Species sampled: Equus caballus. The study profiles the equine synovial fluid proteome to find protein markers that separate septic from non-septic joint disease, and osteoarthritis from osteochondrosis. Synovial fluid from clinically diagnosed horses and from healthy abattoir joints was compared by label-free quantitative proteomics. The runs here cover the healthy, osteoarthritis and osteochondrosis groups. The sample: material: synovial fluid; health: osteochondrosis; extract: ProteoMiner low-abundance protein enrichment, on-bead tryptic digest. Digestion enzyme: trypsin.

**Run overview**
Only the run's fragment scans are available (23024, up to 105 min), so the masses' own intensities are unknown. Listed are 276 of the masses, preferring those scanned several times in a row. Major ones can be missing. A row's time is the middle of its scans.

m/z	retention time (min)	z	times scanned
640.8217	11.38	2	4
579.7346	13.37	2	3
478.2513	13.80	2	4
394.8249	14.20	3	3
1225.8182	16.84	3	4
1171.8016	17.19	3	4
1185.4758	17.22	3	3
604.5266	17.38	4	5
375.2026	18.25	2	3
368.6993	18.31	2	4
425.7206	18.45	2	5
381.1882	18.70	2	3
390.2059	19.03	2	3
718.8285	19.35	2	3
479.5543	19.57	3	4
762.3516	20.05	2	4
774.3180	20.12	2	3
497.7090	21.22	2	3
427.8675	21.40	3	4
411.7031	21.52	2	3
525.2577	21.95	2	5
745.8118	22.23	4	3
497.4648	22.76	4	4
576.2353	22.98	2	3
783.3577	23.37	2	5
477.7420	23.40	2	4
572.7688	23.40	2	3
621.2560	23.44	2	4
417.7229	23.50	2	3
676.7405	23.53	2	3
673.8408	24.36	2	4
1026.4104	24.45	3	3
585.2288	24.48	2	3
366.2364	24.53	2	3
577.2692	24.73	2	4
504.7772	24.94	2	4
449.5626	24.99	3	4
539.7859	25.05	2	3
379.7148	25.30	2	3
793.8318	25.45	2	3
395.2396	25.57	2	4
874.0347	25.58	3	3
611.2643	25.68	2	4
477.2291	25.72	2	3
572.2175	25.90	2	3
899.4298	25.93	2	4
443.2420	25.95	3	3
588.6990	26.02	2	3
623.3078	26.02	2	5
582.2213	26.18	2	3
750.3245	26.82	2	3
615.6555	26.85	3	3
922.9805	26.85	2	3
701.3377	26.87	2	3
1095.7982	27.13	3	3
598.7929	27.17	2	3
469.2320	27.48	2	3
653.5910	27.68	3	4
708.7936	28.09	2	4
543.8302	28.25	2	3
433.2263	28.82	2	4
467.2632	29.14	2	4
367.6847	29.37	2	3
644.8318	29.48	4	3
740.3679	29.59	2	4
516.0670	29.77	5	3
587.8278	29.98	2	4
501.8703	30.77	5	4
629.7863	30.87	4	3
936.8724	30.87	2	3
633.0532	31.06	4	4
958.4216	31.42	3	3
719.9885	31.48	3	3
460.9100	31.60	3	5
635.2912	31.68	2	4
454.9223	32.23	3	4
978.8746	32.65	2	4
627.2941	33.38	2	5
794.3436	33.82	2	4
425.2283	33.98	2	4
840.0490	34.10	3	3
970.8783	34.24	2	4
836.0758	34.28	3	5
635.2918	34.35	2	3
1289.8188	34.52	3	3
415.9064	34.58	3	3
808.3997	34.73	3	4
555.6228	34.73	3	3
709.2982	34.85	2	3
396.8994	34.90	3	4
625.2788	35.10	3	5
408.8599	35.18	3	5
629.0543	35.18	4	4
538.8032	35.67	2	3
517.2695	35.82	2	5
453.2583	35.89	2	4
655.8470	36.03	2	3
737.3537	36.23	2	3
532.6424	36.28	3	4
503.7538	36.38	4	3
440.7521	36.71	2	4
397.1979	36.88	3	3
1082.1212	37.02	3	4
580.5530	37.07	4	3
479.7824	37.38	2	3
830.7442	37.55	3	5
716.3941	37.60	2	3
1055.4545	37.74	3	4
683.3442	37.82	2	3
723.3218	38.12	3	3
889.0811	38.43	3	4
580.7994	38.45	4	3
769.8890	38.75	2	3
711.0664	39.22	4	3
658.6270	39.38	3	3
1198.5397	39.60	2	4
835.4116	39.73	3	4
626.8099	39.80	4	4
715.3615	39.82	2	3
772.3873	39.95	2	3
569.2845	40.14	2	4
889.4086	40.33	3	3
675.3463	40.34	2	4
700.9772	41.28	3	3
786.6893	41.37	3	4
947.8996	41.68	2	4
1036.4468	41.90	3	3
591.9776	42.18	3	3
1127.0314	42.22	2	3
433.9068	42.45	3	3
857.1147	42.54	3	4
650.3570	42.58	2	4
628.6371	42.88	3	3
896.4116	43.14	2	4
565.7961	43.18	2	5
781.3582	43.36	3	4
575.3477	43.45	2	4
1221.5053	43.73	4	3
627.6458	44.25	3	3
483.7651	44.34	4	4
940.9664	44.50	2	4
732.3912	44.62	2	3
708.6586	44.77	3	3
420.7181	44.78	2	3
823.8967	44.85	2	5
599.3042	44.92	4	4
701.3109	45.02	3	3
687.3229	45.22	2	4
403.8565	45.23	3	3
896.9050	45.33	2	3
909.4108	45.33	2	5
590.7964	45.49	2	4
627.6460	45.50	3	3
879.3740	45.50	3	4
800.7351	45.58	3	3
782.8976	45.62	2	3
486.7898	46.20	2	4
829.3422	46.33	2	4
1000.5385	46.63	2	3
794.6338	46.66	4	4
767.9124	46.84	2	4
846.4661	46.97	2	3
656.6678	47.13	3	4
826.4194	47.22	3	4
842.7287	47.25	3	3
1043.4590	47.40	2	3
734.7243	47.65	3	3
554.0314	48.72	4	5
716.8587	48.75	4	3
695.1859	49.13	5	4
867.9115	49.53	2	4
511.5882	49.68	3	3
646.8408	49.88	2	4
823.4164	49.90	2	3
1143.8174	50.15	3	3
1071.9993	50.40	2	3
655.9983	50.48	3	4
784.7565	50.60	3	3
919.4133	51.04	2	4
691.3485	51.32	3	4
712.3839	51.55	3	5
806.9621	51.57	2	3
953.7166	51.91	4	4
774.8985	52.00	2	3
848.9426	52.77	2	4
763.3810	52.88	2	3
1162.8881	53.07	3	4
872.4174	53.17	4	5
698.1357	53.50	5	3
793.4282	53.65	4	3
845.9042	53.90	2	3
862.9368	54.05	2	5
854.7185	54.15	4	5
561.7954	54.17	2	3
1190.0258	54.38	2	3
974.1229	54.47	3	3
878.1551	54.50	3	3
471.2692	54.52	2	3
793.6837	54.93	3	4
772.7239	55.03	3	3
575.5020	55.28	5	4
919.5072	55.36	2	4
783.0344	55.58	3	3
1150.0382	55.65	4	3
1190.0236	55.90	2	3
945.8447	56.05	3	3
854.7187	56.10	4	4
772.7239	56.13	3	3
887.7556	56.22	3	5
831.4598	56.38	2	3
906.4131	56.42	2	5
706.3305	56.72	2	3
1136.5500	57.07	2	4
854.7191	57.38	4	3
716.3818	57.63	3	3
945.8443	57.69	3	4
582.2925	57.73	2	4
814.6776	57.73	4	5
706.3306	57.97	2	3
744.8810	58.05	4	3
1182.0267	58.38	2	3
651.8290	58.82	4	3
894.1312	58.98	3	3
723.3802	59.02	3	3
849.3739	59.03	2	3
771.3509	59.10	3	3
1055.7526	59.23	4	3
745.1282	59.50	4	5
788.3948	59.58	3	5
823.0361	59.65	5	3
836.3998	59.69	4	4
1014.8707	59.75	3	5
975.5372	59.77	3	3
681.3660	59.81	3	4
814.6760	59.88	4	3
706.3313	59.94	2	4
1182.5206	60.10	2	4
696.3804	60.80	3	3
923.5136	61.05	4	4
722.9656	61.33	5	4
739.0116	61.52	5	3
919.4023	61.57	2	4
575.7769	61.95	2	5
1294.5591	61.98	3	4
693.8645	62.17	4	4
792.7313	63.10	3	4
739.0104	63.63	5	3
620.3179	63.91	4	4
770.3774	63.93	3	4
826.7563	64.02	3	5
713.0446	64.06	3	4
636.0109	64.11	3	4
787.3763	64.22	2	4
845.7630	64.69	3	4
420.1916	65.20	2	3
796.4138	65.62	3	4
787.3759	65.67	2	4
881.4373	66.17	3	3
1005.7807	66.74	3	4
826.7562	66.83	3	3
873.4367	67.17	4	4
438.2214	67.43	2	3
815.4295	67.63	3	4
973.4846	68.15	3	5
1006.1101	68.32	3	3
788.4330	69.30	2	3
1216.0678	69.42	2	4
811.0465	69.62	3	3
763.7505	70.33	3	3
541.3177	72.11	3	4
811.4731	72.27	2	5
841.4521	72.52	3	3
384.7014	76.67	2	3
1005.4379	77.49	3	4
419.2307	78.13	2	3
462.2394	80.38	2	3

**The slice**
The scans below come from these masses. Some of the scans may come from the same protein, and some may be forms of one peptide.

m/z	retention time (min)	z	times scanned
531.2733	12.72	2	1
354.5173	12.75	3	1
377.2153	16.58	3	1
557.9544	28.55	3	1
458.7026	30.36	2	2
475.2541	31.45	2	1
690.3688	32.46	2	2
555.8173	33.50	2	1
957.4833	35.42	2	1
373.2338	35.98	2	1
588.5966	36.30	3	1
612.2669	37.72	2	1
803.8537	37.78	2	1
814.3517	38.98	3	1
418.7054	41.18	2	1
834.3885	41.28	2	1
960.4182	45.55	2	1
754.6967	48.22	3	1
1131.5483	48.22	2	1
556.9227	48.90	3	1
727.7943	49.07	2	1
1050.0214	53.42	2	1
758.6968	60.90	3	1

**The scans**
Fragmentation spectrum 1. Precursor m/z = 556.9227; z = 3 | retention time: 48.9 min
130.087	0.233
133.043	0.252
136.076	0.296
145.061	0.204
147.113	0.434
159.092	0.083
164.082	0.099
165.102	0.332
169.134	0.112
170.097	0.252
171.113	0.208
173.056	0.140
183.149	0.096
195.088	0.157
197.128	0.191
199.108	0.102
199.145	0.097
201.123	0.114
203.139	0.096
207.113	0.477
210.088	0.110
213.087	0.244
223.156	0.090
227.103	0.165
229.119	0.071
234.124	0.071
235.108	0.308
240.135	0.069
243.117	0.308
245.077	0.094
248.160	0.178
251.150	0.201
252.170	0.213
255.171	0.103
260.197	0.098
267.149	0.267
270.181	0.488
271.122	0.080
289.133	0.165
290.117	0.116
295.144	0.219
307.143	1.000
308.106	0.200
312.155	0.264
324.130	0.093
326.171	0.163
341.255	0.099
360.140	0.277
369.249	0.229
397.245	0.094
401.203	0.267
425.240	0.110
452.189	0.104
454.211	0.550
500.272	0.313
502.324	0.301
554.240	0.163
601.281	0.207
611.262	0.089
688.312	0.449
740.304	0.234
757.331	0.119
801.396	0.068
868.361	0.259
Leading candidate: N(deam)GMLHGEQISFFC(cam)K
Confidence in the match: 98%
What each peak is:
130.087	0.233 "y1-NH3"
133.043	0.252 "immonium C(cam)"
136.076	0.296 "?"
145.061	0.204 "a2"
147.113	0.434 "y1"
159.092	0.083 "?"
164.082	0.099 "?"
165.102	0.332 "?"
169.134	0.112 "?"
170.097	0.252 "?"
171.113	0.208 "?"
173.056	0.140 "b2"
183.149	0.096 "?"
195.088	0.157 "?"
197.128	0.191 "?"
199.108	0.102 "?"
199.145	0.097 "?"
201.123	0.114 "?"
203.139	0.096 "?"
207.113	0.477 "?"
210.088	0.110 "?"
213.087	0.244 "?"
223.156	0.090 "?"
227.103	0.165 "?"
229.119	0.071 "?"
234.124	0.071 "?"
235.108	0.308 "?"
240.135	0.069 "?"
243.117	0.308 "?"
245.077	0.094 "?"
248.160	0.178 "?"
251.150	0.201 "?"
252.170	0.213 "?"
255.171	0.103 "?"
260.197	0.098 "?"
267.149	0.267 "?"
270.181	0.488 "?"
271.122	0.080 "?"
289.133	0.165 "y2-H2O"
290.117	0.116 "y2-NH3"
295.144	0.219 "?"
307.143	1.000 "y2"
308.106	0.200 "?"
312.155	0.264 "?"
324.130	0.093 "internal HGE"
326.171	0.163 "?"
341.255	0.099 "?"
360.140	0.277 "?"
369.249	0.229 "?"
397.245	0.094 "?"
401.203	0.267 "y6++"
425.240	0.110 "?"
452.189	0.104 "internal HGEQ"
454.211	0.550 "y3"
500.272	0.313 "?"
502.324	0.301 "?"
554.240	0.163 "b5"
601.281	0.207 "y4"
611.262	0.089 "b6"
688.312	0.449 "y5"
740.304	0.234 "b7"
757.331	0.119 "?"
801.396	0.068 "y6"
868.361	0.259 "b8"

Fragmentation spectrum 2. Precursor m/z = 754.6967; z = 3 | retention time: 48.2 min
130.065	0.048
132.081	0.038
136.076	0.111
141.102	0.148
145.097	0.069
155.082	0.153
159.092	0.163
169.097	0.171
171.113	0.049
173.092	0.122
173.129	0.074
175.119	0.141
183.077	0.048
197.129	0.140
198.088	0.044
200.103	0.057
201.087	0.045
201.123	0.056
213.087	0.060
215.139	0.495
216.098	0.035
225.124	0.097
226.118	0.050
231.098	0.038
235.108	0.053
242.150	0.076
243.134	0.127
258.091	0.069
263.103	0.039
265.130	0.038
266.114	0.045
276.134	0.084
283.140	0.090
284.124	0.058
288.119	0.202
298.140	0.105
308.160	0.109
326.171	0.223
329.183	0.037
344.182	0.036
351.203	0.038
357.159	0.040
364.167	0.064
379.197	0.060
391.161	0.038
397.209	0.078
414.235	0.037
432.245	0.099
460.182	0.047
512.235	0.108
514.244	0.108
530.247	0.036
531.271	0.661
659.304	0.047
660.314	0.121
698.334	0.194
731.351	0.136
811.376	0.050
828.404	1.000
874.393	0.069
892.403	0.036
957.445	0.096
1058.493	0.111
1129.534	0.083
Leading candidate: EITADFQSLQATEPAEPC(cam)VR
Confidence in the match: 99%
What each peak is:
130.065	0.048 "?"
132.081	0.038 "?"
136.076	0.111 "?"
141.102	0.148 "internal PA-CO"
145.097	0.069 "internal TA-CO"
155.082	0.153 "internal TA-H2O"
159.092	0.163 "?"
169.097	0.171 "internal PA"
171.113	0.049 "?"
173.092	0.122 "internal TA"
173.129	0.074 "internal SL-CO"
175.119	0.141 "y1"
183.077	0.048 "internal AE-H2O"
197.129	0.140 "?"
198.088	0.044 "internal QS-H2O"
200.103	0.057 "internal QA"
201.087	0.045 "internal AE"
201.123	0.056 "internal SL"
213.087	0.060 "internal TE-H2O"
215.139	0.495 "a2"
216.098	0.035 "internal QS"
225.124	0.097 "b2-H2O"
226.118	0.050 "?"
231.098	0.038 "internal TE"
235.108	0.053 "internal DF-CO"
242.150	0.076 "internal LQ"
243.134	0.127 "b2"
258.091	0.069 "internal PC(cam)"
263.103	0.039 "internal DF"
265.130	0.038 "?"
266.114	0.045 "?"
276.134	0.084 "internal FQ"
283.140	0.090 "?"
284.124	0.058 "?"
288.119	0.202 "internal TAD"
298.140	0.105 "internal EPA"
308.160	0.109 "?"
326.171	0.223 "b3-H2O"
329.183	0.037 "internal QSL"
344.182	0.036 "b3"
351.203	0.038 "?"
357.159	0.040 "internal PC(cam)V"
364.167	0.064 "?"
379.197	0.060 "?"
391.161	0.038 "internal DFQ"
397.209	0.078 "b4-H2O"
414.235	0.037 "internal LQAT"
432.245	0.099 "?"
460.182	0.047 "?"
512.235	0.108 "b5-H2O"
514.244	0.108 "y4-NH3"
530.247	0.036 "b5"
531.271	0.661 "y4"
659.304	0.047 "b6-H2O"
660.314	0.121 "y5"
698.334	0.194 "?"
731.351	0.136 "y6"
811.376	0.050 "y7-NH3"
828.404	1.000 "y7"
874.393	0.069 "b8-H2O"
892.403	0.036 "b8"
957.445	0.096 "y8"
1058.493	0.111 "y9"
1129.534	0.083 "y10"

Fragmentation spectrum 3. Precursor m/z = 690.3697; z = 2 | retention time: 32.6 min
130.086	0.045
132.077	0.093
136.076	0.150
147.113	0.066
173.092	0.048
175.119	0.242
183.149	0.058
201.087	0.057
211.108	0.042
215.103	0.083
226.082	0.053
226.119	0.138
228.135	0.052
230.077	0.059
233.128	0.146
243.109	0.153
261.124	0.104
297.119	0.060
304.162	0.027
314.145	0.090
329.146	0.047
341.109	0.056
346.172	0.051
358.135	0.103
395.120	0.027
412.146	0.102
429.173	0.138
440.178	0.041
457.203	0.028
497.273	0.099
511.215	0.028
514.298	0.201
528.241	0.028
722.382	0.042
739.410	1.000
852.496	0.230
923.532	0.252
Leading candidate: VN(deam)NQALPQPIER
Confidence in the match: 98%
What each peak is:
130.086	0.045 "?"
132.077	0.093 "?"
136.076	0.150 "?"
147.113	0.066 "?"
173.092	0.048 "?"
175.119	0.242 "y1"
183.149	0.058 "?"
201.087	0.057 "?"
211.108	0.042 "?"
215.103	0.083 "b2"
226.082	0.053 "?"
226.119	0.138 "internal PQ"
228.135	0.052 "?"
230.077	0.059 "internal N(deam)N"
233.128	0.146 "?"
243.109	0.153 "internal NQ"
261.124	0.104 "?"
297.119	0.060 "?"
304.162	0.027 "y2"
314.145	0.090 "internal NQA"
329.146	0.047 "b3"
341.109	0.056 "?"
346.172	0.051 "?"
358.135	0.103 "internal N(deam)NQ"
395.120	0.027 "?"
412.146	0.102 "?"
429.173	0.138 "internal N(deam)NQA"
440.178	0.041 "b4-NH3"
457.203	0.028 "b4"
497.273	0.099 "y4-NH3"
511.215	0.028 "b5-NH3"
514.298	0.201 "y4"
528.241	0.028 "b5"
722.382	0.042 "y6-NH3"
739.410	1.000 "y6"
852.496	0.230 "y7"
923.532	0.252 "y8"

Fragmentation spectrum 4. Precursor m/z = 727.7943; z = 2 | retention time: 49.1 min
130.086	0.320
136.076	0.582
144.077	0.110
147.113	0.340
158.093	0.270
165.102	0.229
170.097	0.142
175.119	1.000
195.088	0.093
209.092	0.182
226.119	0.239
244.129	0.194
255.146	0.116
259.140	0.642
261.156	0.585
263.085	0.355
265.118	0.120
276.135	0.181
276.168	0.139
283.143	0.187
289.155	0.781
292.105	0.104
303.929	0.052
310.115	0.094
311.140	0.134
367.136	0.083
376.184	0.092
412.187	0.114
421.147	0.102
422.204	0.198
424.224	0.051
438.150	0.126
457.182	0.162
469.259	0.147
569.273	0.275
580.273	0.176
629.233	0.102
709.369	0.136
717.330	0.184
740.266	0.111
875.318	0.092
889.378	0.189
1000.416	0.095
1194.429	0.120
Leading candidate: C(cam)FFQ(-nh3)GDHGFDNK
Confidence in the match: 55%
What each peak is:
130.086	0.320 "y1-NH3"
136.076	0.582 "?"
144.077	0.110 "?"
147.113	0.340 "y1"
158.093	0.270 "?"
165.102	0.229 "?"
170.097	0.142 "?"
175.119	1.000 "?"
195.088	0.093 "?"
209.092	0.182 "?"
226.119	0.239 "?"
244.129	0.194 "y2-NH3"
255.146	0.116 "?"
259.140	0.642 "?"
261.156	0.585 "y2"
263.085	0.355 "?"
265.118	0.120 "?"
276.135	0.181 "?"
276.168	0.139 "?"
283.143	0.187 "?"
289.155	0.781 "?"
292.105	0.104 "?"
303.929	0.052 "?"
310.115	0.094 "internal GDH"
311.140	0.134 "?"
367.136	0.083 "internal GDHG"
376.184	0.092 "y3"
412.187	0.114 "?"
421.147	0.102 "internal Q(-nh3)GDH"
422.204	0.198 "?"
424.224	0.051 "?"
438.150	0.126 "?"
457.182	0.162 "internal DHGF"
469.259	0.147 "?"
569.273	0.275 "?"
580.273	0.176 "y5"
629.233	0.102 "?"
709.369	0.136 "?"
717.330	0.184 "y6"
740.266	0.111 "?"
875.318	0.092 "b7"
889.378	0.189 "y8"
1000.416	0.095 "y9"
1194.429	0.120 "b10"

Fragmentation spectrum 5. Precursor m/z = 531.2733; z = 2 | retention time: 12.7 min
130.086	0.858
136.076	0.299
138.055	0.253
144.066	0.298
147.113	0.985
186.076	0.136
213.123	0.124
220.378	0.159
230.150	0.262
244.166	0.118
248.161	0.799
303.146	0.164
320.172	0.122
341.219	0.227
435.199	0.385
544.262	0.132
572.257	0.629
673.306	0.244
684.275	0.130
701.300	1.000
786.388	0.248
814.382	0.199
Leading candidate: YRDHEITK
Confidence in the match: 99%
What each peak is:
130.086	0.858 "y1-NH3"
136.076	0.299 "immonium Y"
138.055	0.253 "?"
144.066	0.298 "?"
147.113	0.985 "y1"
186.076	0.136 "?"
213.123	0.124 "?"
220.378	0.159 "?"
230.150	0.262 "y2-H2O"
244.166	0.118 "?"
248.161	0.799 "y2"
303.146	0.164 "b2-NH3"
320.172	0.122 "b2"
341.219	0.227 "?"
435.199	0.385 "b3"
544.262	0.132 "a4"
572.257	0.629 "b4"
673.306	0.244 "a5"
684.275	0.130 "b5-NH3"
701.300	1.000 "b5"
786.388	0.248 "a6"
814.382	0.199 "b6"

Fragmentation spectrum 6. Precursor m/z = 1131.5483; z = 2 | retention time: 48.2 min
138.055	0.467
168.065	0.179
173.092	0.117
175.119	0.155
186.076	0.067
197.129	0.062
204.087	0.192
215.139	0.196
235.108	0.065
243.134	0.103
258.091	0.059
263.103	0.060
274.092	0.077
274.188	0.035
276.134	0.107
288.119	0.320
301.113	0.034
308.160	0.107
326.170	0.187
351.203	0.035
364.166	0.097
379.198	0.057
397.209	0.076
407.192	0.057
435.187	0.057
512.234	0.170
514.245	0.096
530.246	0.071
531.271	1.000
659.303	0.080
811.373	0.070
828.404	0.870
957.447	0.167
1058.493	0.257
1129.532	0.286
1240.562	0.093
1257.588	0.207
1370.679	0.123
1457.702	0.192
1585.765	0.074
Same neutral mass as scan 2, at another charge and at about the same time. Recurring here: scan 2's b2, b5, y1, y4, y7, y8, y9 and y10.
Leading candidate: EITADFQSLQATEPAEPC(cam)VR
Confidence in the match: 90%
What each peak is:
138.055	0.467 "?"
168.065	0.179 "?"
173.092	0.117 "internal TA"
175.119	0.155 "y1"
186.076	0.067 "?"
197.129	0.062 "?"
204.087	0.192 "?"
215.139	0.196 "a2"
235.108	0.065 "internal DF-CO"
243.134	0.103 "b2"
258.091	0.059 "internal PC(cam)"
263.103	0.060 "internal DF"
274.092	0.077 "?"
274.188	0.035 "y2"
276.134	0.107 "internal FQ"
288.119	0.320 "internal TAD"
301.113	0.034 "?"
308.160	0.107 "?"
326.170	0.187 "b3-H2O"
351.203	0.035 "?"
364.166	0.097 "?"
379.198	0.057 "?"
397.209	0.076 "b4-H2O"
407.192	0.057 "?"
435.187	0.057 "internal TADF"
512.234	0.170 "b5-H2O"
514.245	0.096 "y4-NH3"
530.246	0.071 "b5"
531.271	1.000 "y4"
659.303	0.080 "b6-H2O"
811.373	0.070 "y7-NH3"
828.404	0.870 "y7"
957.447	0.167 "y8"
1058.493	0.257 "y9"
1129.532	0.286 "y10"
1240.562	0.093 "y11-NH3"
1257.588	0.207 "y11"
1370.679	0.123 "y12"
1457.702	0.192 "y13"
1585.765	0.074 "y14"

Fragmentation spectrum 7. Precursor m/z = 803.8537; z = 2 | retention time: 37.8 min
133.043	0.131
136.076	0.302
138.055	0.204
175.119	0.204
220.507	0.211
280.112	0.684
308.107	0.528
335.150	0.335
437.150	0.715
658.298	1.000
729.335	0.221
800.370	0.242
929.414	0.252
Leading candidate: C(cam)FELQEAAPPEC(cam)R
Confidence in the match: 99%
What each peak is:
133.043	0.131 "a1"
136.076	0.302 "?"
138.055	0.204 "?"
175.119	0.204 "y1"
220.507	0.211 "?"
280.112	0.684 "a2"
308.107	0.528 "b2"
335.150	0.335 "y2"
437.150	0.715 "b3"
658.298	1.000 "y5"
729.335	0.221 "y6"
800.370	0.242 "y7"
929.414	0.252 "y8"

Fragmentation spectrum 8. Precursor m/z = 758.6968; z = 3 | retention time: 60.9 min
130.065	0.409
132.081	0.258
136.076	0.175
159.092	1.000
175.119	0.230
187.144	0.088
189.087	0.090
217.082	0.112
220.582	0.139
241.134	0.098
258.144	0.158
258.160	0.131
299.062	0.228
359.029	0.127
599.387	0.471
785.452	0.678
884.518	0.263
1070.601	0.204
Leading candidate: SEEGDAGC(cam)GELVWVGEPLTLR
Confidence in the match: 90%
What each peak is:
130.065	0.409 "?"
132.081	0.258 "?"
136.076	0.175 "?"
159.092	1.000 "immonium W"
175.119	0.230 "y1"
187.144	0.088 "?"
189.087	0.090 "a2"
217.082	0.112 "b2"
220.582	0.139 "?"
241.134	0.098 "?"
258.144	0.158 "?"
258.160	0.131 "?"
299.062	0.228 "?"
359.029	0.127 "?"
599.387	0.471 "y5"
785.452	0.678 "y7"
884.518	0.263 "y8"
1070.601	0.204 "y9"

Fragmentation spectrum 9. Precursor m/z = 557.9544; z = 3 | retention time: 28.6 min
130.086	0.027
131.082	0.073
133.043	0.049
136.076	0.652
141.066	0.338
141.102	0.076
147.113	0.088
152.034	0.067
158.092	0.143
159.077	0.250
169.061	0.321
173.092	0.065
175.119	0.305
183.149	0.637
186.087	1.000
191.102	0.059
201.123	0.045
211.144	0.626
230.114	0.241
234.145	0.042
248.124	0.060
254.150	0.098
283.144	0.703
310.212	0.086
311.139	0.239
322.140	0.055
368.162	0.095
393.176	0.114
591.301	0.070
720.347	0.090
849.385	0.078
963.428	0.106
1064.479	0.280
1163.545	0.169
Leading candidate: ANLPLVTNEEC(cam)QKR
Confidence in the match: 99%
What each peak is:
130.086	0.027 "?"
131.082	0.073 "?"
133.043	0.049 "immonium C(cam)"
136.076	0.652 "?"
141.066	0.338 "?"
141.102	0.076 "?"
147.113	0.088 "?"
152.034	0.067 "?"
158.092	0.143 "a2"
159.077	0.250 "?"
169.061	0.321 "b2-NH3"
173.092	0.065 "?"
175.119	0.305 "y1"
183.149	0.637 "?"
186.087	1.000 "b2"
191.102	0.059 "?"
201.123	0.045 "?"
211.144	0.626 "?"
230.114	0.241 "?"
234.145	0.042 "?"
248.124	0.060 "?"
254.150	0.098 "?"
283.144	0.703 "?"
310.212	0.086 "internal PLV"
311.139	0.239 "?"
322.140	0.055 "?"
368.162	0.095 "?"
393.176	0.114 "?"
591.301	0.070 "y4"
720.347	0.090 "y5"
849.385	0.078 "y6"
963.428	0.106 "y7"
1064.479	0.280 "y8"
1163.545	0.169 "y9"

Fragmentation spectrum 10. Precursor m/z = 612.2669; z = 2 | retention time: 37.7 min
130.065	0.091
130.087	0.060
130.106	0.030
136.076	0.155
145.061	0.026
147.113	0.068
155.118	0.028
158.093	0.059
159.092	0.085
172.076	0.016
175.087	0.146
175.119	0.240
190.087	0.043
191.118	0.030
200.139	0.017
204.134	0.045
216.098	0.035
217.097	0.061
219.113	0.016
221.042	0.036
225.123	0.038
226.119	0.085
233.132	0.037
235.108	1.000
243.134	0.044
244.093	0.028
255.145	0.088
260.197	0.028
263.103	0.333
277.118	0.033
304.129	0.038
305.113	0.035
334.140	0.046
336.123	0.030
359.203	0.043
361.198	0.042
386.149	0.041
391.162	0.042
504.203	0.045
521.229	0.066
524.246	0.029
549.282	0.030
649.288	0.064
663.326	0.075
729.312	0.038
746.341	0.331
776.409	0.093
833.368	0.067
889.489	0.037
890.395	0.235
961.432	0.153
Leading candidate: DFAGSPQC(cam)WR
Confidence in the match: 99%
What each peak is:
130.065	0.091 "?"
130.087	0.060 "?"
130.106	0.030 "?"
136.076	0.155 "?"
145.061	0.026 "internal GS"
147.113	0.068 "?"
155.118	0.028 "?"
158.093	0.059 "y1-NH3"
159.092	0.085 "immonium W"
172.076	0.016 "?"
175.087	0.146 "?"
175.119	0.240 "y1"
190.087	0.043 "?"
191.118	0.030 "internal FA-CO"
200.139	0.017 "?"
204.134	0.045 "?"
216.098	0.035 "internal AGS"
217.097	0.061 "?"
219.113	0.016 "internal FA"
221.042	0.036 "?"
225.123	0.038 "?"
226.119	0.085 "internal PQ"
233.132	0.037 "?"
235.108	1.000 "a2"
243.134	0.044 "?"
244.093	0.028 "?"
255.145	0.088 "?"
260.197	0.028 "?"
263.103	0.333 "b2"
277.118	0.033 "?"
304.129	0.038 "?"
305.113	0.035 "?"
334.140	0.046 "b3"
336.123	0.030 "?"
359.203	0.043 "?"
361.198	0.042 "y2"
386.149	0.041 "internal PQC(cam)"
391.162	0.042 "b4"
504.203	0.045 "y3-NH3"
521.229	0.066 "y3"
524.246	0.029 "?"
549.282	0.030 "?"
649.288	0.064 "y4"
663.326	0.075 "?"
729.312	0.038 "y5-NH3"
746.341	0.331 "y5"
776.409	0.093 "?"
833.368	0.067 "y6"
889.489	0.037 "?"
890.395	0.235 "y7"
961.432	0.153 "y8"

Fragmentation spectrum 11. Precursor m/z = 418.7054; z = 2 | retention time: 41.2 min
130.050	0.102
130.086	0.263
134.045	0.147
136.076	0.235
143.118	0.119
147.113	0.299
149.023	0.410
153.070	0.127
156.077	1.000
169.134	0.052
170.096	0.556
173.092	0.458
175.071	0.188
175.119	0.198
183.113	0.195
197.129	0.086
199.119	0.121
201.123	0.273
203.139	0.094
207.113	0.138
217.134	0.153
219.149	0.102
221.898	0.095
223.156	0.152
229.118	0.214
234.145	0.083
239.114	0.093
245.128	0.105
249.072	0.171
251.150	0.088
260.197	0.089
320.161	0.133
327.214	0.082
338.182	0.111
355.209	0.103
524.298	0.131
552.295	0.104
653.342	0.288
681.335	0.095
Leading candidate: no confident match

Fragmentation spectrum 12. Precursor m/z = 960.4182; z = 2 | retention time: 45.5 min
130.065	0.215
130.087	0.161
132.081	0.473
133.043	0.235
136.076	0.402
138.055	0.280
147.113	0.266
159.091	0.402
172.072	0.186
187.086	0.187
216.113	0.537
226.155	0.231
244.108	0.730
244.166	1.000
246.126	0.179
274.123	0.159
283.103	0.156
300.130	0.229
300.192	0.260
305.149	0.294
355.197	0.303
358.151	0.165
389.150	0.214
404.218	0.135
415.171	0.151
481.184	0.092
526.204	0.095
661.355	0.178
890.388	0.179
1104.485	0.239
Leading candidate: GWNGQC(cam)LDVDEC(cam)LEPK
Confidence in the match: 90%
What each peak is:
130.065	0.215 "?"
130.087	0.161 "y1-NH3"
132.081	0.473 "?"
133.043	0.235 "immonium C(cam)"
136.076	0.402 "?"
138.055	0.280 "?"
147.113	0.266 "y1"
159.091	0.402 "immonium W"
172.072	0.186 "internal NG"
187.086	0.187 "?"
216.113	0.537 "a2"
226.155	0.231 "y2-H2O"
244.108	0.730 "b2"
244.166	1.000 "y2"
246.126	0.179 "internal C(cam)L-CO"
274.123	0.159 "internal C(cam)L"
283.103	0.156 "?"
300.130	0.229 "internal NGQ"
300.192	0.260 "?"
305.149	0.294 "?"
355.197	0.303 "y3-H2O"
358.151	0.165 "b3"
389.150	0.214 "internal C(cam)LD"
404.218	0.135 "?"
415.171	0.151 "b4"
481.184	0.092 "?"
526.204	0.095 "b5-NH3"
661.355	0.178 "?"
890.388	0.179 "y7"
1104.485	0.239 "y9"

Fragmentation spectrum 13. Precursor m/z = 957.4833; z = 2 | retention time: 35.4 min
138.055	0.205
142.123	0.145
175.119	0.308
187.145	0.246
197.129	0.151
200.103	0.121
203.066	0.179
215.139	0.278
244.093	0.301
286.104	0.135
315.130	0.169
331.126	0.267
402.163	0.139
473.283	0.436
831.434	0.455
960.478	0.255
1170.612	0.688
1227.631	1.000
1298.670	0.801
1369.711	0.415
Leading candidate: LTSDQAAGPLETQEGLQR
Confidence in the match: 99%
What each peak is:
138.055	0.205 "?"
142.123	0.145 "?"
175.119	0.308 "y1"
187.145	0.246 "a2"
197.129	0.151 "b2-H2O"
200.103	0.121 "internal QA"
203.066	0.179 "internal SD"
215.139	0.278 "b2"
244.093	0.301 "internal DQ"
286.104	0.135 "?"
315.130	0.169 "internal DQA"
331.126	0.267 "internal SDQ"
402.163	0.139 "internal SDQA"
473.283	0.436 "y4"
831.434	0.455 "y7"
960.478	0.255 "y8"
1170.612	0.688 "y10"
1227.631	1.000 "y11"
1298.670	0.801 "y12"
1369.711	0.415 "y13"

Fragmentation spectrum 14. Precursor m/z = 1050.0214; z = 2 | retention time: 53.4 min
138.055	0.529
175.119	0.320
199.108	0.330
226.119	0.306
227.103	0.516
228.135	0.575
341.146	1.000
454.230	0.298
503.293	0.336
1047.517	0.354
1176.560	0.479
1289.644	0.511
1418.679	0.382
Leading candidate: LNPENLELEQTWETNIR
Confidence in the match: 99%
What each peak is:
138.055	0.529 "?"
175.119	0.320 "y1"
199.108	0.330 "internal PE-CO"
226.119	0.306 "?"
227.103	0.516 "internal PE"
228.135	0.575 "b2"
341.146	1.000 "internal NPE"
454.230	0.298 "b4"
503.293	0.336 "y4"
1047.517	0.354 "y8"
1176.560	0.479 "y9"
1289.644	0.511 "y10"
1418.679	0.382 "y11"

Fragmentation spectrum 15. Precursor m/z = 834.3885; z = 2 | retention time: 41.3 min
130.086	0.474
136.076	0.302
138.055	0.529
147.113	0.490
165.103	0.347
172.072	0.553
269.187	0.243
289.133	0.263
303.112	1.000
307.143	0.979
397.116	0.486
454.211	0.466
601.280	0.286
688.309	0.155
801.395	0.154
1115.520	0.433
Relative to scan 1, the neutral mass is about 0.98 Da lighter. The peaks in common include that scan's y1, y2, y3, y4, y5 and y6. Shifted by that mass: that scan's b2 to 172.072.
Leading candidate: NGMLHGEQISFFC(cam)K
Confidence in the match: 99%
What each peak is:
130.086	0.474 "y1-NH3"
136.076	0.302 "?"
138.055	0.529 "?"
147.113	0.490 "y1"
165.103	0.347 "?"
172.072	0.553 "b2"
269.187	0.243 "?"
289.133	0.263 "y2-H2O"
303.112	1.000 "b3"
307.143	0.979 "y2"
397.116	0.486 "?"
454.211	0.466 "y3"
601.280	0.286 "y4"
688.309	0.155 "y5"
801.395	0.154 "y6"
1115.520	0.433 "y9"

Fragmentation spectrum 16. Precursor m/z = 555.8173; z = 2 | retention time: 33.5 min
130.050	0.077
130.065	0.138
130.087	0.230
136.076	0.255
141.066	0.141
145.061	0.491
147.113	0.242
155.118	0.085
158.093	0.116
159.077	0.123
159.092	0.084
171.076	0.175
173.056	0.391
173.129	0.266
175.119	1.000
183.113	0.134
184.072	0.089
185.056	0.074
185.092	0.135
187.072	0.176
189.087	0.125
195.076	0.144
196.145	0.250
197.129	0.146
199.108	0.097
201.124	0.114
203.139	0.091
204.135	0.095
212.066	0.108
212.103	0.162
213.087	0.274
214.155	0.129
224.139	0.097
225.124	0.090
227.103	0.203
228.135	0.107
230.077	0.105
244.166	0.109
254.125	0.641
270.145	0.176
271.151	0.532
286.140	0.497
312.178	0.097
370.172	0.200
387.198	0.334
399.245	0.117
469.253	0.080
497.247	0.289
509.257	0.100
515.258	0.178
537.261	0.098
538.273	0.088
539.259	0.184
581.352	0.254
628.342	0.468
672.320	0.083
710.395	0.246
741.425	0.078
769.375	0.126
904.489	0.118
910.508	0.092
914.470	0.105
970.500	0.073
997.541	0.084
Leading candidate: LSSLEGLVHR
Confidence in the match: 99%
What each peak is:
130.050	0.077 "?"
130.065	0.138 "?"
130.087	0.230 "?"
136.076	0.255 "?"
141.066	0.141 "?"
145.061	0.491 "?"
147.113	0.242 "?"
155.118	0.085 "?"
158.093	0.116 "y1-NH3"
159.077	0.123 "?"
159.092	0.084 "?"
171.076	0.175 "?"
173.056	0.391 "?"
173.129	0.266 "a2"
175.119	1.000 "y1"
183.113	0.134 "b2-H2O"
184.072	0.089 "?"
185.056	0.074 "?"
185.092	0.135 "?"
187.072	0.176 "?"
189.087	0.125 "?"
195.076	0.144 "?"
196.145	0.250 "?"
197.129	0.146 "?"
199.108	0.097 "?"
201.124	0.114 "b2"
203.139	0.091 "?"
204.135	0.095 "?"
212.066	0.108 "?"
212.103	0.162 "?"
213.087	0.274 "?"
214.155	0.129 "?"
224.139	0.097 "?"
225.124	0.090 "?"
227.103	0.203 "?"
228.135	0.107 "?"
230.077	0.105 "?"
244.166	0.109 "?"
254.125	0.641 "?"
270.145	0.176 "b3-H2O"
271.151	0.532 "?"
286.140	0.497 "?"
312.178	0.097 "y2"
370.172	0.200 "?"
387.198	0.334 "?"
399.245	0.117 "?"
469.253	0.080 "?"
497.247	0.289 "?"
509.257	0.100 "?"
515.258	0.178 "?"
537.261	0.098 "?"
538.273	0.088 "?"
539.259	0.184 "?"
581.352	0.254 "y5"
628.342	0.468 "?"
672.320	0.083 "?"
710.395	0.246 "y6"
741.425	0.078 "?"
769.375	0.126 "?"
904.489	0.118 "?"
910.508	0.092 "y8"
914.470	0.105 "?"
970.500	0.073 "?"
997.541	0.084 "y9"

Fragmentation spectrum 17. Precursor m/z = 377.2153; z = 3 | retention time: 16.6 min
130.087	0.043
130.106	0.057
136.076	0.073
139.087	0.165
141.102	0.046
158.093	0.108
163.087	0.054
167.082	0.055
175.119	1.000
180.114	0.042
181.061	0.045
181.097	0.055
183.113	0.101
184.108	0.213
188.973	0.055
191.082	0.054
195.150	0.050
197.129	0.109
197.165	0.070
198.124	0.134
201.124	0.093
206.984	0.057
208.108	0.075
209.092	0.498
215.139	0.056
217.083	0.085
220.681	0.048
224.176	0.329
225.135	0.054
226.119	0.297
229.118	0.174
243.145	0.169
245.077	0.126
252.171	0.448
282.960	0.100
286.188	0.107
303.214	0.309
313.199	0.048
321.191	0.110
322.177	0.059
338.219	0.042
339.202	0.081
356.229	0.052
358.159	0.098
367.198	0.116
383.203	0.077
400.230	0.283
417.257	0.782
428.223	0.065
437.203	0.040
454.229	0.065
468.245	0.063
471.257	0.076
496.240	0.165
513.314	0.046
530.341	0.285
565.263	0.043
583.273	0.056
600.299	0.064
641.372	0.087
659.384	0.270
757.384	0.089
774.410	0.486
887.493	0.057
Leading candidate: NKLDELNKR
Confidence in the match: 99%
What each peak is:
130.087	0.043 "?"
130.106	0.057 "?"
136.076	0.073 "?"
139.087	0.165 "?"
141.102	0.046 "?"
158.093	0.108 "y1-NH3"
163.087	0.054 "?"
167.082	0.055 "?"
175.119	1.000 "y1"
180.114	0.042 "?"
181.061	0.045 "?"
181.097	0.055 "?"
183.113	0.101 "?"
184.108	0.213 "?"
188.973	0.055 "?"
191.082	0.054 "?"
195.150	0.050 "?"
197.129	0.109 "?"
197.165	0.070 "?"
198.124	0.134 "?"
201.124	0.093 "internal LD-CO"
206.984	0.057 "?"
208.108	0.075 "?"
209.092	0.498 "?"
215.139	0.056 "?"
217.083	0.085 "internal DE-CO"
220.681	0.048 "?"
224.176	0.329 "?"
225.135	0.054 "b2-H2O"
226.119	0.297 "b2-NH3"
229.118	0.174 "internal LD"
243.145	0.169 "b2"
245.077	0.126 "internal DE"
252.171	0.448 "?"
282.960	0.100 "?"
286.188	0.107 "y2-NH3"
303.214	0.309 "y2"
313.199	0.048 "?"
321.191	0.110 "y5-H2O++"
322.177	0.059 "?"
338.219	0.042 "b3-H2O"
339.202	0.081 "b3-NH3"
356.229	0.052 "b3"
358.159	0.098 "internal LDE"
367.198	0.116 "?"
383.203	0.077 "?"
400.230	0.283 "y3-NH3"
417.257	0.782 "y3"
428.223	0.065 "?"
437.203	0.040 "?"
454.229	0.065 "b4-NH3"
468.245	0.063 "?"
471.257	0.076 "b4"
496.240	0.165 "?"
513.314	0.046 "y4-NH3"
530.341	0.285 "y4"
565.263	0.043 "?"
583.273	0.056 "b5-NH3"
600.299	0.064 "b5"
641.372	0.087 "y5-H2O"
659.384	0.270 "y5"
757.384	0.089 "y6-NH3"
774.410	0.486 "y6"
887.493	0.057 "y7"

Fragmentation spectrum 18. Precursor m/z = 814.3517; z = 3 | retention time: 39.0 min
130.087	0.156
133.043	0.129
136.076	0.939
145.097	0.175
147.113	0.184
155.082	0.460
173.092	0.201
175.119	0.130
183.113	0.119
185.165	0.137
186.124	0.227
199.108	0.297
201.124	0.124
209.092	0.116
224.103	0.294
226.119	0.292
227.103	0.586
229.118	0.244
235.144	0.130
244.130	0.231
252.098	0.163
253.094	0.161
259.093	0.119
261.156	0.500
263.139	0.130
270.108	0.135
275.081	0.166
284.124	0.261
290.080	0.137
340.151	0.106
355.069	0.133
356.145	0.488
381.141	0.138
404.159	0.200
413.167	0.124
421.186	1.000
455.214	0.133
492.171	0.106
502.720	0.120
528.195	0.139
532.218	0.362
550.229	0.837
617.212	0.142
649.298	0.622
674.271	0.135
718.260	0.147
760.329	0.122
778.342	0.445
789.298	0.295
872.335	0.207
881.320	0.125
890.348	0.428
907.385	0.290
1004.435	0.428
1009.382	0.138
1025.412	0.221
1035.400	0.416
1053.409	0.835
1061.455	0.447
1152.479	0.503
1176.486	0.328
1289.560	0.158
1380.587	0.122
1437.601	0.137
Leading candidate: ATFGC(cam)HDTYVLDGPEEVEC(cam)NK
Confidence in the match: 99%
What each peak is:
130.087	0.156 "y1-NH3"
133.043	0.129 "immonium C(cam)"
136.076	0.939 "immonium Y"
145.097	0.175 "a2"
147.113	0.184 "y1"
155.082	0.460 "b2-H2O"
173.092	0.201 "b2"
175.119	0.130 "?"
183.113	0.119 "?"
185.165	0.137 "?"
186.124	0.227 "?"
199.108	0.297 "internal PE-CO"
201.124	0.124 "internal LD-CO"
209.092	0.116 "internal PE-H2O"
224.103	0.294 "?"
226.119	0.292 "?"
227.103	0.586 "internal PE"
229.118	0.244 "internal LD"
235.144	0.130 "internal YV-CO"
244.130	0.231 "y2-NH3"
252.098	0.163 "?"
253.094	0.161 "internal HD"
259.093	0.119 "internal EE"
261.156	0.500 "y2"
263.139	0.130 "internal YV"
270.108	0.135 "internal DGP"
275.081	0.166 "internal C(cam)N"
284.124	0.261 "internal GPE"
290.080	0.137 "internal EC(cam)"
340.151	0.106 "?"
355.069	0.133 "?"
356.145	0.488 "internal PEE"
381.141	0.138 "?"
404.159	0.200 "y3-NH3"
413.167	0.124 "internal GPEE"
421.186	1.000 "y3"
455.214	0.133 "internal PEEV"
492.171	0.106 "?"
502.720	0.120 "y8++"
528.195	0.139 "?"
532.218	0.362 "y4-H2O"
550.229	0.837 "y4"
617.212	0.142 "?"
649.298	0.622 "y5"
674.271	0.135 "b6"
718.260	0.147 "?"
760.329	0.122 "y6-H2O"
778.342	0.445 "y6"
789.298	0.295 "b7"
872.335	0.207 "b8-H2O"
881.320	0.125 "?"
890.348	0.428 "b8"
907.385	0.290 "y7"
1004.435	0.428 "y8"
1009.382	0.138 "?"
1025.412	0.221 "a9"
1035.400	0.416 "b9-H2O"
1053.409	0.835 "b9"
1061.455	0.447 "y9"
1152.479	0.503 "b10"
1176.486	0.328 "y10"
1289.560	0.158 "y11"
1380.587	0.122 "b12"
1437.601	0.137 "b13"

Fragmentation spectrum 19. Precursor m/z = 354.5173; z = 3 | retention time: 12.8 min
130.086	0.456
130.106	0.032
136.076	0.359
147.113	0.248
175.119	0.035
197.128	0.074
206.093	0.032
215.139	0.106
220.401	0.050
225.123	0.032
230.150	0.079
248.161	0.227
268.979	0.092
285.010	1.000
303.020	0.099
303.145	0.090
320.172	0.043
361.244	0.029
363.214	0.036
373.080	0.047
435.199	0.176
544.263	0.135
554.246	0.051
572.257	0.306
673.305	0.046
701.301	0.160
The same neutral mass as scan 5, in a different charge state and at about the same time. Recurring here: scan 5's b2, b3, b4, b5, y1 and y2.
Leading candidate: YRDHEITK
Confidence in the match: 99%
What each peak is:
130.086	0.456 "y1-NH3"
130.106	0.032 "?"
136.076	0.359 "immonium Y"
147.113	0.248 "y1"
175.119	0.035 "?"
197.128	0.074 "internal IT-H2O"
206.093	0.032 "?"
215.139	0.106 "internal IT"
220.401	0.050 "?"
225.123	0.032 "?"
230.150	0.079 "y2-H2O"
248.161	0.227 "y2"
268.979	0.092 "?"
285.010	1.000 "?"
303.020	0.099 "?"
303.145	0.090 "b2-NH3"
320.172	0.043 "b2"
361.244	0.029 "y3"
363.214	0.036 "?"
373.080	0.047 "?"
435.199	0.176 "b3"
544.263	0.135 "a4"
554.246	0.051 "b4-H2O"
572.257	0.306 "b4"
673.305	0.046 "a5"
701.301	0.160 "b5"

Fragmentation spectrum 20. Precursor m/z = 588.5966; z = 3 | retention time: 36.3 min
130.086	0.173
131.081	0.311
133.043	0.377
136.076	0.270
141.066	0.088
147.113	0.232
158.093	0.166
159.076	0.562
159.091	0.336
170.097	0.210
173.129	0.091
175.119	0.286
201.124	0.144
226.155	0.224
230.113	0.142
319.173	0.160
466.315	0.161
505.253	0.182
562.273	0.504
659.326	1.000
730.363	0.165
Leading candidate: TGASFHC(cam)LC(cam)APGWSGR
Confidence in the match: 99%
What each peak is:
130.086	0.173 "?"
131.081	0.311 "a2"
133.043	0.377 "immonium C(cam)"
136.076	0.270 "?"
141.066	0.088 "b2-H2O"
147.113	0.232 "?"
158.093	0.166 "y1-NH3"
159.076	0.562 "b2"
159.091	0.336 "immonium W"
170.097	0.210 "?"
173.129	0.091 "?"
175.119	0.286 "y1"
201.124	0.144 "?"
226.155	0.224 "?"
230.113	0.142 "b3"
319.173	0.160 "y3"
466.315	0.161 "?"
505.253	0.182 "y4"
562.273	0.504 "y5"
659.326	1.000 "y6"
730.363	0.165 "y7"

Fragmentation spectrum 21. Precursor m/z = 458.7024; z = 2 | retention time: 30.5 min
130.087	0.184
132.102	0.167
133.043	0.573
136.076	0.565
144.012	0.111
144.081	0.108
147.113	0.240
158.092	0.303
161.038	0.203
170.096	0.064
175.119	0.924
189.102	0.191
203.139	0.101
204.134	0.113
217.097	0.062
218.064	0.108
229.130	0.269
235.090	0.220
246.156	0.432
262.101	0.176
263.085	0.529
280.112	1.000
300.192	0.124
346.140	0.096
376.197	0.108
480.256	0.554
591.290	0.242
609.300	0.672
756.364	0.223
Leading candidate: unassigned

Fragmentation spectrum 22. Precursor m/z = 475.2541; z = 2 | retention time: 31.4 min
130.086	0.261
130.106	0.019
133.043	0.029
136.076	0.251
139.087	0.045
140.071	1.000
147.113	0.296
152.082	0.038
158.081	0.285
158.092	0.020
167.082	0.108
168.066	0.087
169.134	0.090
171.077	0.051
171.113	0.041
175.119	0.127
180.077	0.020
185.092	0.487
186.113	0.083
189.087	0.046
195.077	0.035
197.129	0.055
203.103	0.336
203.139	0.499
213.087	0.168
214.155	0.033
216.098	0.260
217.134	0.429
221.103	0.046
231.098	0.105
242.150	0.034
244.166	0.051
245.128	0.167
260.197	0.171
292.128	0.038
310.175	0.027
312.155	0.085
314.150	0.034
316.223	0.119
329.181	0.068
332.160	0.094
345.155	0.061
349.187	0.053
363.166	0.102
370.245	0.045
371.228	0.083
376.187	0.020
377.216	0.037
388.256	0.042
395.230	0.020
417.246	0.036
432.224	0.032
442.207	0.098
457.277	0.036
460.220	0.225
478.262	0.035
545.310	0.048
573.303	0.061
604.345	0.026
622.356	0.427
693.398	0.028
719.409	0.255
Leading candidate: ETPFSQIK
Confidence in the match: 85%
What each peak is:
130.086	0.261 "y1-NH3"
130.106	0.019 "?"
133.043	0.029 "?"
136.076	0.251 "?"
139.087	0.045 "?"
140.071	1.000 "?"
147.113	0.296 "y1"
152.082	0.038 "?"
158.081	0.285 "?"
158.092	0.020 "?"
167.082	0.108 "?"
168.066	0.087 "?"
169.134	0.090 "?"
171.077	0.051 "?"
171.113	0.041 "?"
175.119	0.127 "?"
180.077	0.020 "?"
185.092	0.487 "?"
186.113	0.083 "?"
189.087	0.046 "?"
195.077	0.035 "?"
197.129	0.055 "?"
203.103	0.336 "a2"
203.139	0.499 "?"
213.087	0.168 "b2-H2O"
214.155	0.033 "?"
216.098	0.260 "?"
217.134	0.429 "?"
221.103	0.046 "?"
231.098	0.105 "b2"
242.150	0.034 "?"
244.166	0.051 "?"
245.128	0.167 "?"
260.197	0.171 "y2"
292.128	0.038 "?"
310.175	0.027 "?"
312.155	0.085 "?"
314.150	0.034 "internal PFS-H2O"
316.223	0.119 "?"
329.181	0.068 "internal SQI"
332.160	0.094 "internal PFS"
345.155	0.061 "internal FSQ-H2O"
349.187	0.053 "?"
363.166	0.102 "internal FSQ"
370.245	0.045 "y3-H2O"
371.228	0.083 "y3-NH3"
376.187	0.020 "?"
377.216	0.037 "?"
388.256	0.042 "y3"
395.230	0.020 "?"
417.246	0.036 "?"
432.224	0.032 "?"
442.207	0.098 "?"
457.277	0.036 "y4-H2O"
460.220	0.225 "internal PFSQ"
478.262	0.035 "?"
545.310	0.048 "?"
573.303	0.061 "internal PFSQI"
604.345	0.026 "y5-H2O"
622.356	0.427 "y5"
693.398	0.028 "?"
719.409	0.255 "y6"

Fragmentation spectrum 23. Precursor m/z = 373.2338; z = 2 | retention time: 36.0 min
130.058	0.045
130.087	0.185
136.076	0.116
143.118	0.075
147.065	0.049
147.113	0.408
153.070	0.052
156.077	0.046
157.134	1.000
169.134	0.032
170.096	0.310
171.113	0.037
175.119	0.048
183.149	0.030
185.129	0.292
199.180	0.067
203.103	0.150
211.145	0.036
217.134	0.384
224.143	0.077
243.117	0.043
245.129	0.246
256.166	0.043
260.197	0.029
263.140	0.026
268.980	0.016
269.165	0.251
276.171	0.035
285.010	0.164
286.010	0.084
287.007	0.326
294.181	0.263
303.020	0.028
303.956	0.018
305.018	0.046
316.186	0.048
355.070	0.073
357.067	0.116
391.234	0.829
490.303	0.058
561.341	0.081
Leading candidate: ALAVPFK
Confidence in the match: 98%
What each peak is:
130.058	0.045 "?"
130.087	0.185 "y1-NH3"
136.076	0.116 "?"
143.118	0.075 "internal AV-CO"
147.065	0.049 "?"
147.113	0.408 "y1"
153.070	0.052 "?"
156.077	0.046 "?"
157.134	1.000 "a2"
169.134	0.032 "?"
170.096	0.310 "?"
171.113	0.037 "internal AV"
175.119	0.048 "?"
183.149	0.030 "?"
185.129	0.292 "b2"
199.180	0.067 "?"
203.103	0.150 "?"
211.145	0.036 "?"
217.134	0.384 "internal PF-CO"
224.143	0.077 "?"
243.117	0.043 "?"
245.129	0.246 "internal PF"
256.166	0.043 "b3"
260.197	0.029 "?"
263.140	0.026 "?"
268.980	0.016 "?"
269.165	0.251 "?"
276.171	0.035 "y2-H2O"
285.010	0.164 "?"
286.010	0.084 "?"
287.007	0.326 "?"
294.181	0.263 "y2"
303.020	0.028 "?"
303.956	0.018 "?"
305.018	0.046 "?"
316.186	0.048 "?"
355.070	0.073 "?"
357.067	0.116 "?"
391.234	0.829 "y3"
490.303	0.058 "y4"
561.341	0.081 "y5"

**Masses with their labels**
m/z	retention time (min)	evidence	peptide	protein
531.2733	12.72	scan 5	YRDHEITK	KLKB1
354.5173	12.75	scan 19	YRDHEITK	KLKB1
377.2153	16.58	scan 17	NKLDELNKR	ENPP2
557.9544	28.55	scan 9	ANLPLVTNEEC(cam)QKR	KLKB1
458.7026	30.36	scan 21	unknown	-
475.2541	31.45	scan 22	ETPFSQIK	KLKB1
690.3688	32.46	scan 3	VN(deam)NQALPQPIER	IGHM
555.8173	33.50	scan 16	LSSLEGLVHR	MYOC
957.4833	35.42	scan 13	LTSDQAAGPLETQEGLQR	MYOC
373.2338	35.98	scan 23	ALAVPFK	MYOC
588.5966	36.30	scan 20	TGASFHC(cam)LC(cam)APGWSGR	NOTCH3
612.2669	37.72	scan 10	DFAGSPQC(cam)WR	CYTL1
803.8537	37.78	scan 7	C(cam)FELQEAAPPEC(cam)R	ENPP2
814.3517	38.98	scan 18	ATFGC(cam)HDTYVLDGPEEVEC(cam)NK	APOH
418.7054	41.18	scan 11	unknown	-
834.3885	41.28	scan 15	NGMLHGEQISFFC(cam)K	APOH
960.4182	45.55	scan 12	GWNGQC(cam)LDVDEC(cam)LEPK	LTBP1
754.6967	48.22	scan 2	EITADFQSLQATEPAEPC(cam)VR	CYTL1
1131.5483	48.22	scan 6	EITADFQSLQATEPAEPC(cam)VR	CYTL1
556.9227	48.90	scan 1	N(deam)GMLHGEQISFFC(cam)K	APOH
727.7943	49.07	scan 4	C(cam)FFQ(-nh3)GDHGFDNK (uncertain)	ENPP2, if the peptide is right
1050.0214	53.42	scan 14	LNPENLELEQTWETNIR	MYOC
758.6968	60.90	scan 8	SEEGDAGC(cam)GELVWVGEPLTLR	MYOC

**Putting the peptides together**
- Scans 1, 15 and 18: 2 peptides of Beta-2-glycoprotein 1 (APOH, F6Z041). These scans cover residues 230-250 and 288-301 of its 345 residues.
- Scans 2, 6 and 10: 2 peptides of Cytokine like 1 (CYTL1, F6WCB7). These scans cover residues 63-82 and 102-111 of its 162 residues.
- Scans 5, 9, 19 and 22: 3 peptides of Kallikrein B1 (KLKB1, A0A9L0S4R5). These scans cover residues 460-467 and 538-559 of its 637 residues.
- Scans 7 and 17: 2 peptides of Autotaxin (ENPP2, A0A3Q2H8V4). These scans cover residues 70-82 and 584-592 of its 895 residues. Scan 4 may belong here too.
- Scans 8, 13, 14, 16 and 23: 5 peptides of Myocilin (MYOC, F6QKR7). These scans cover residues 78-105, 224-244, 392-408 and 448-454 of its 490 residues.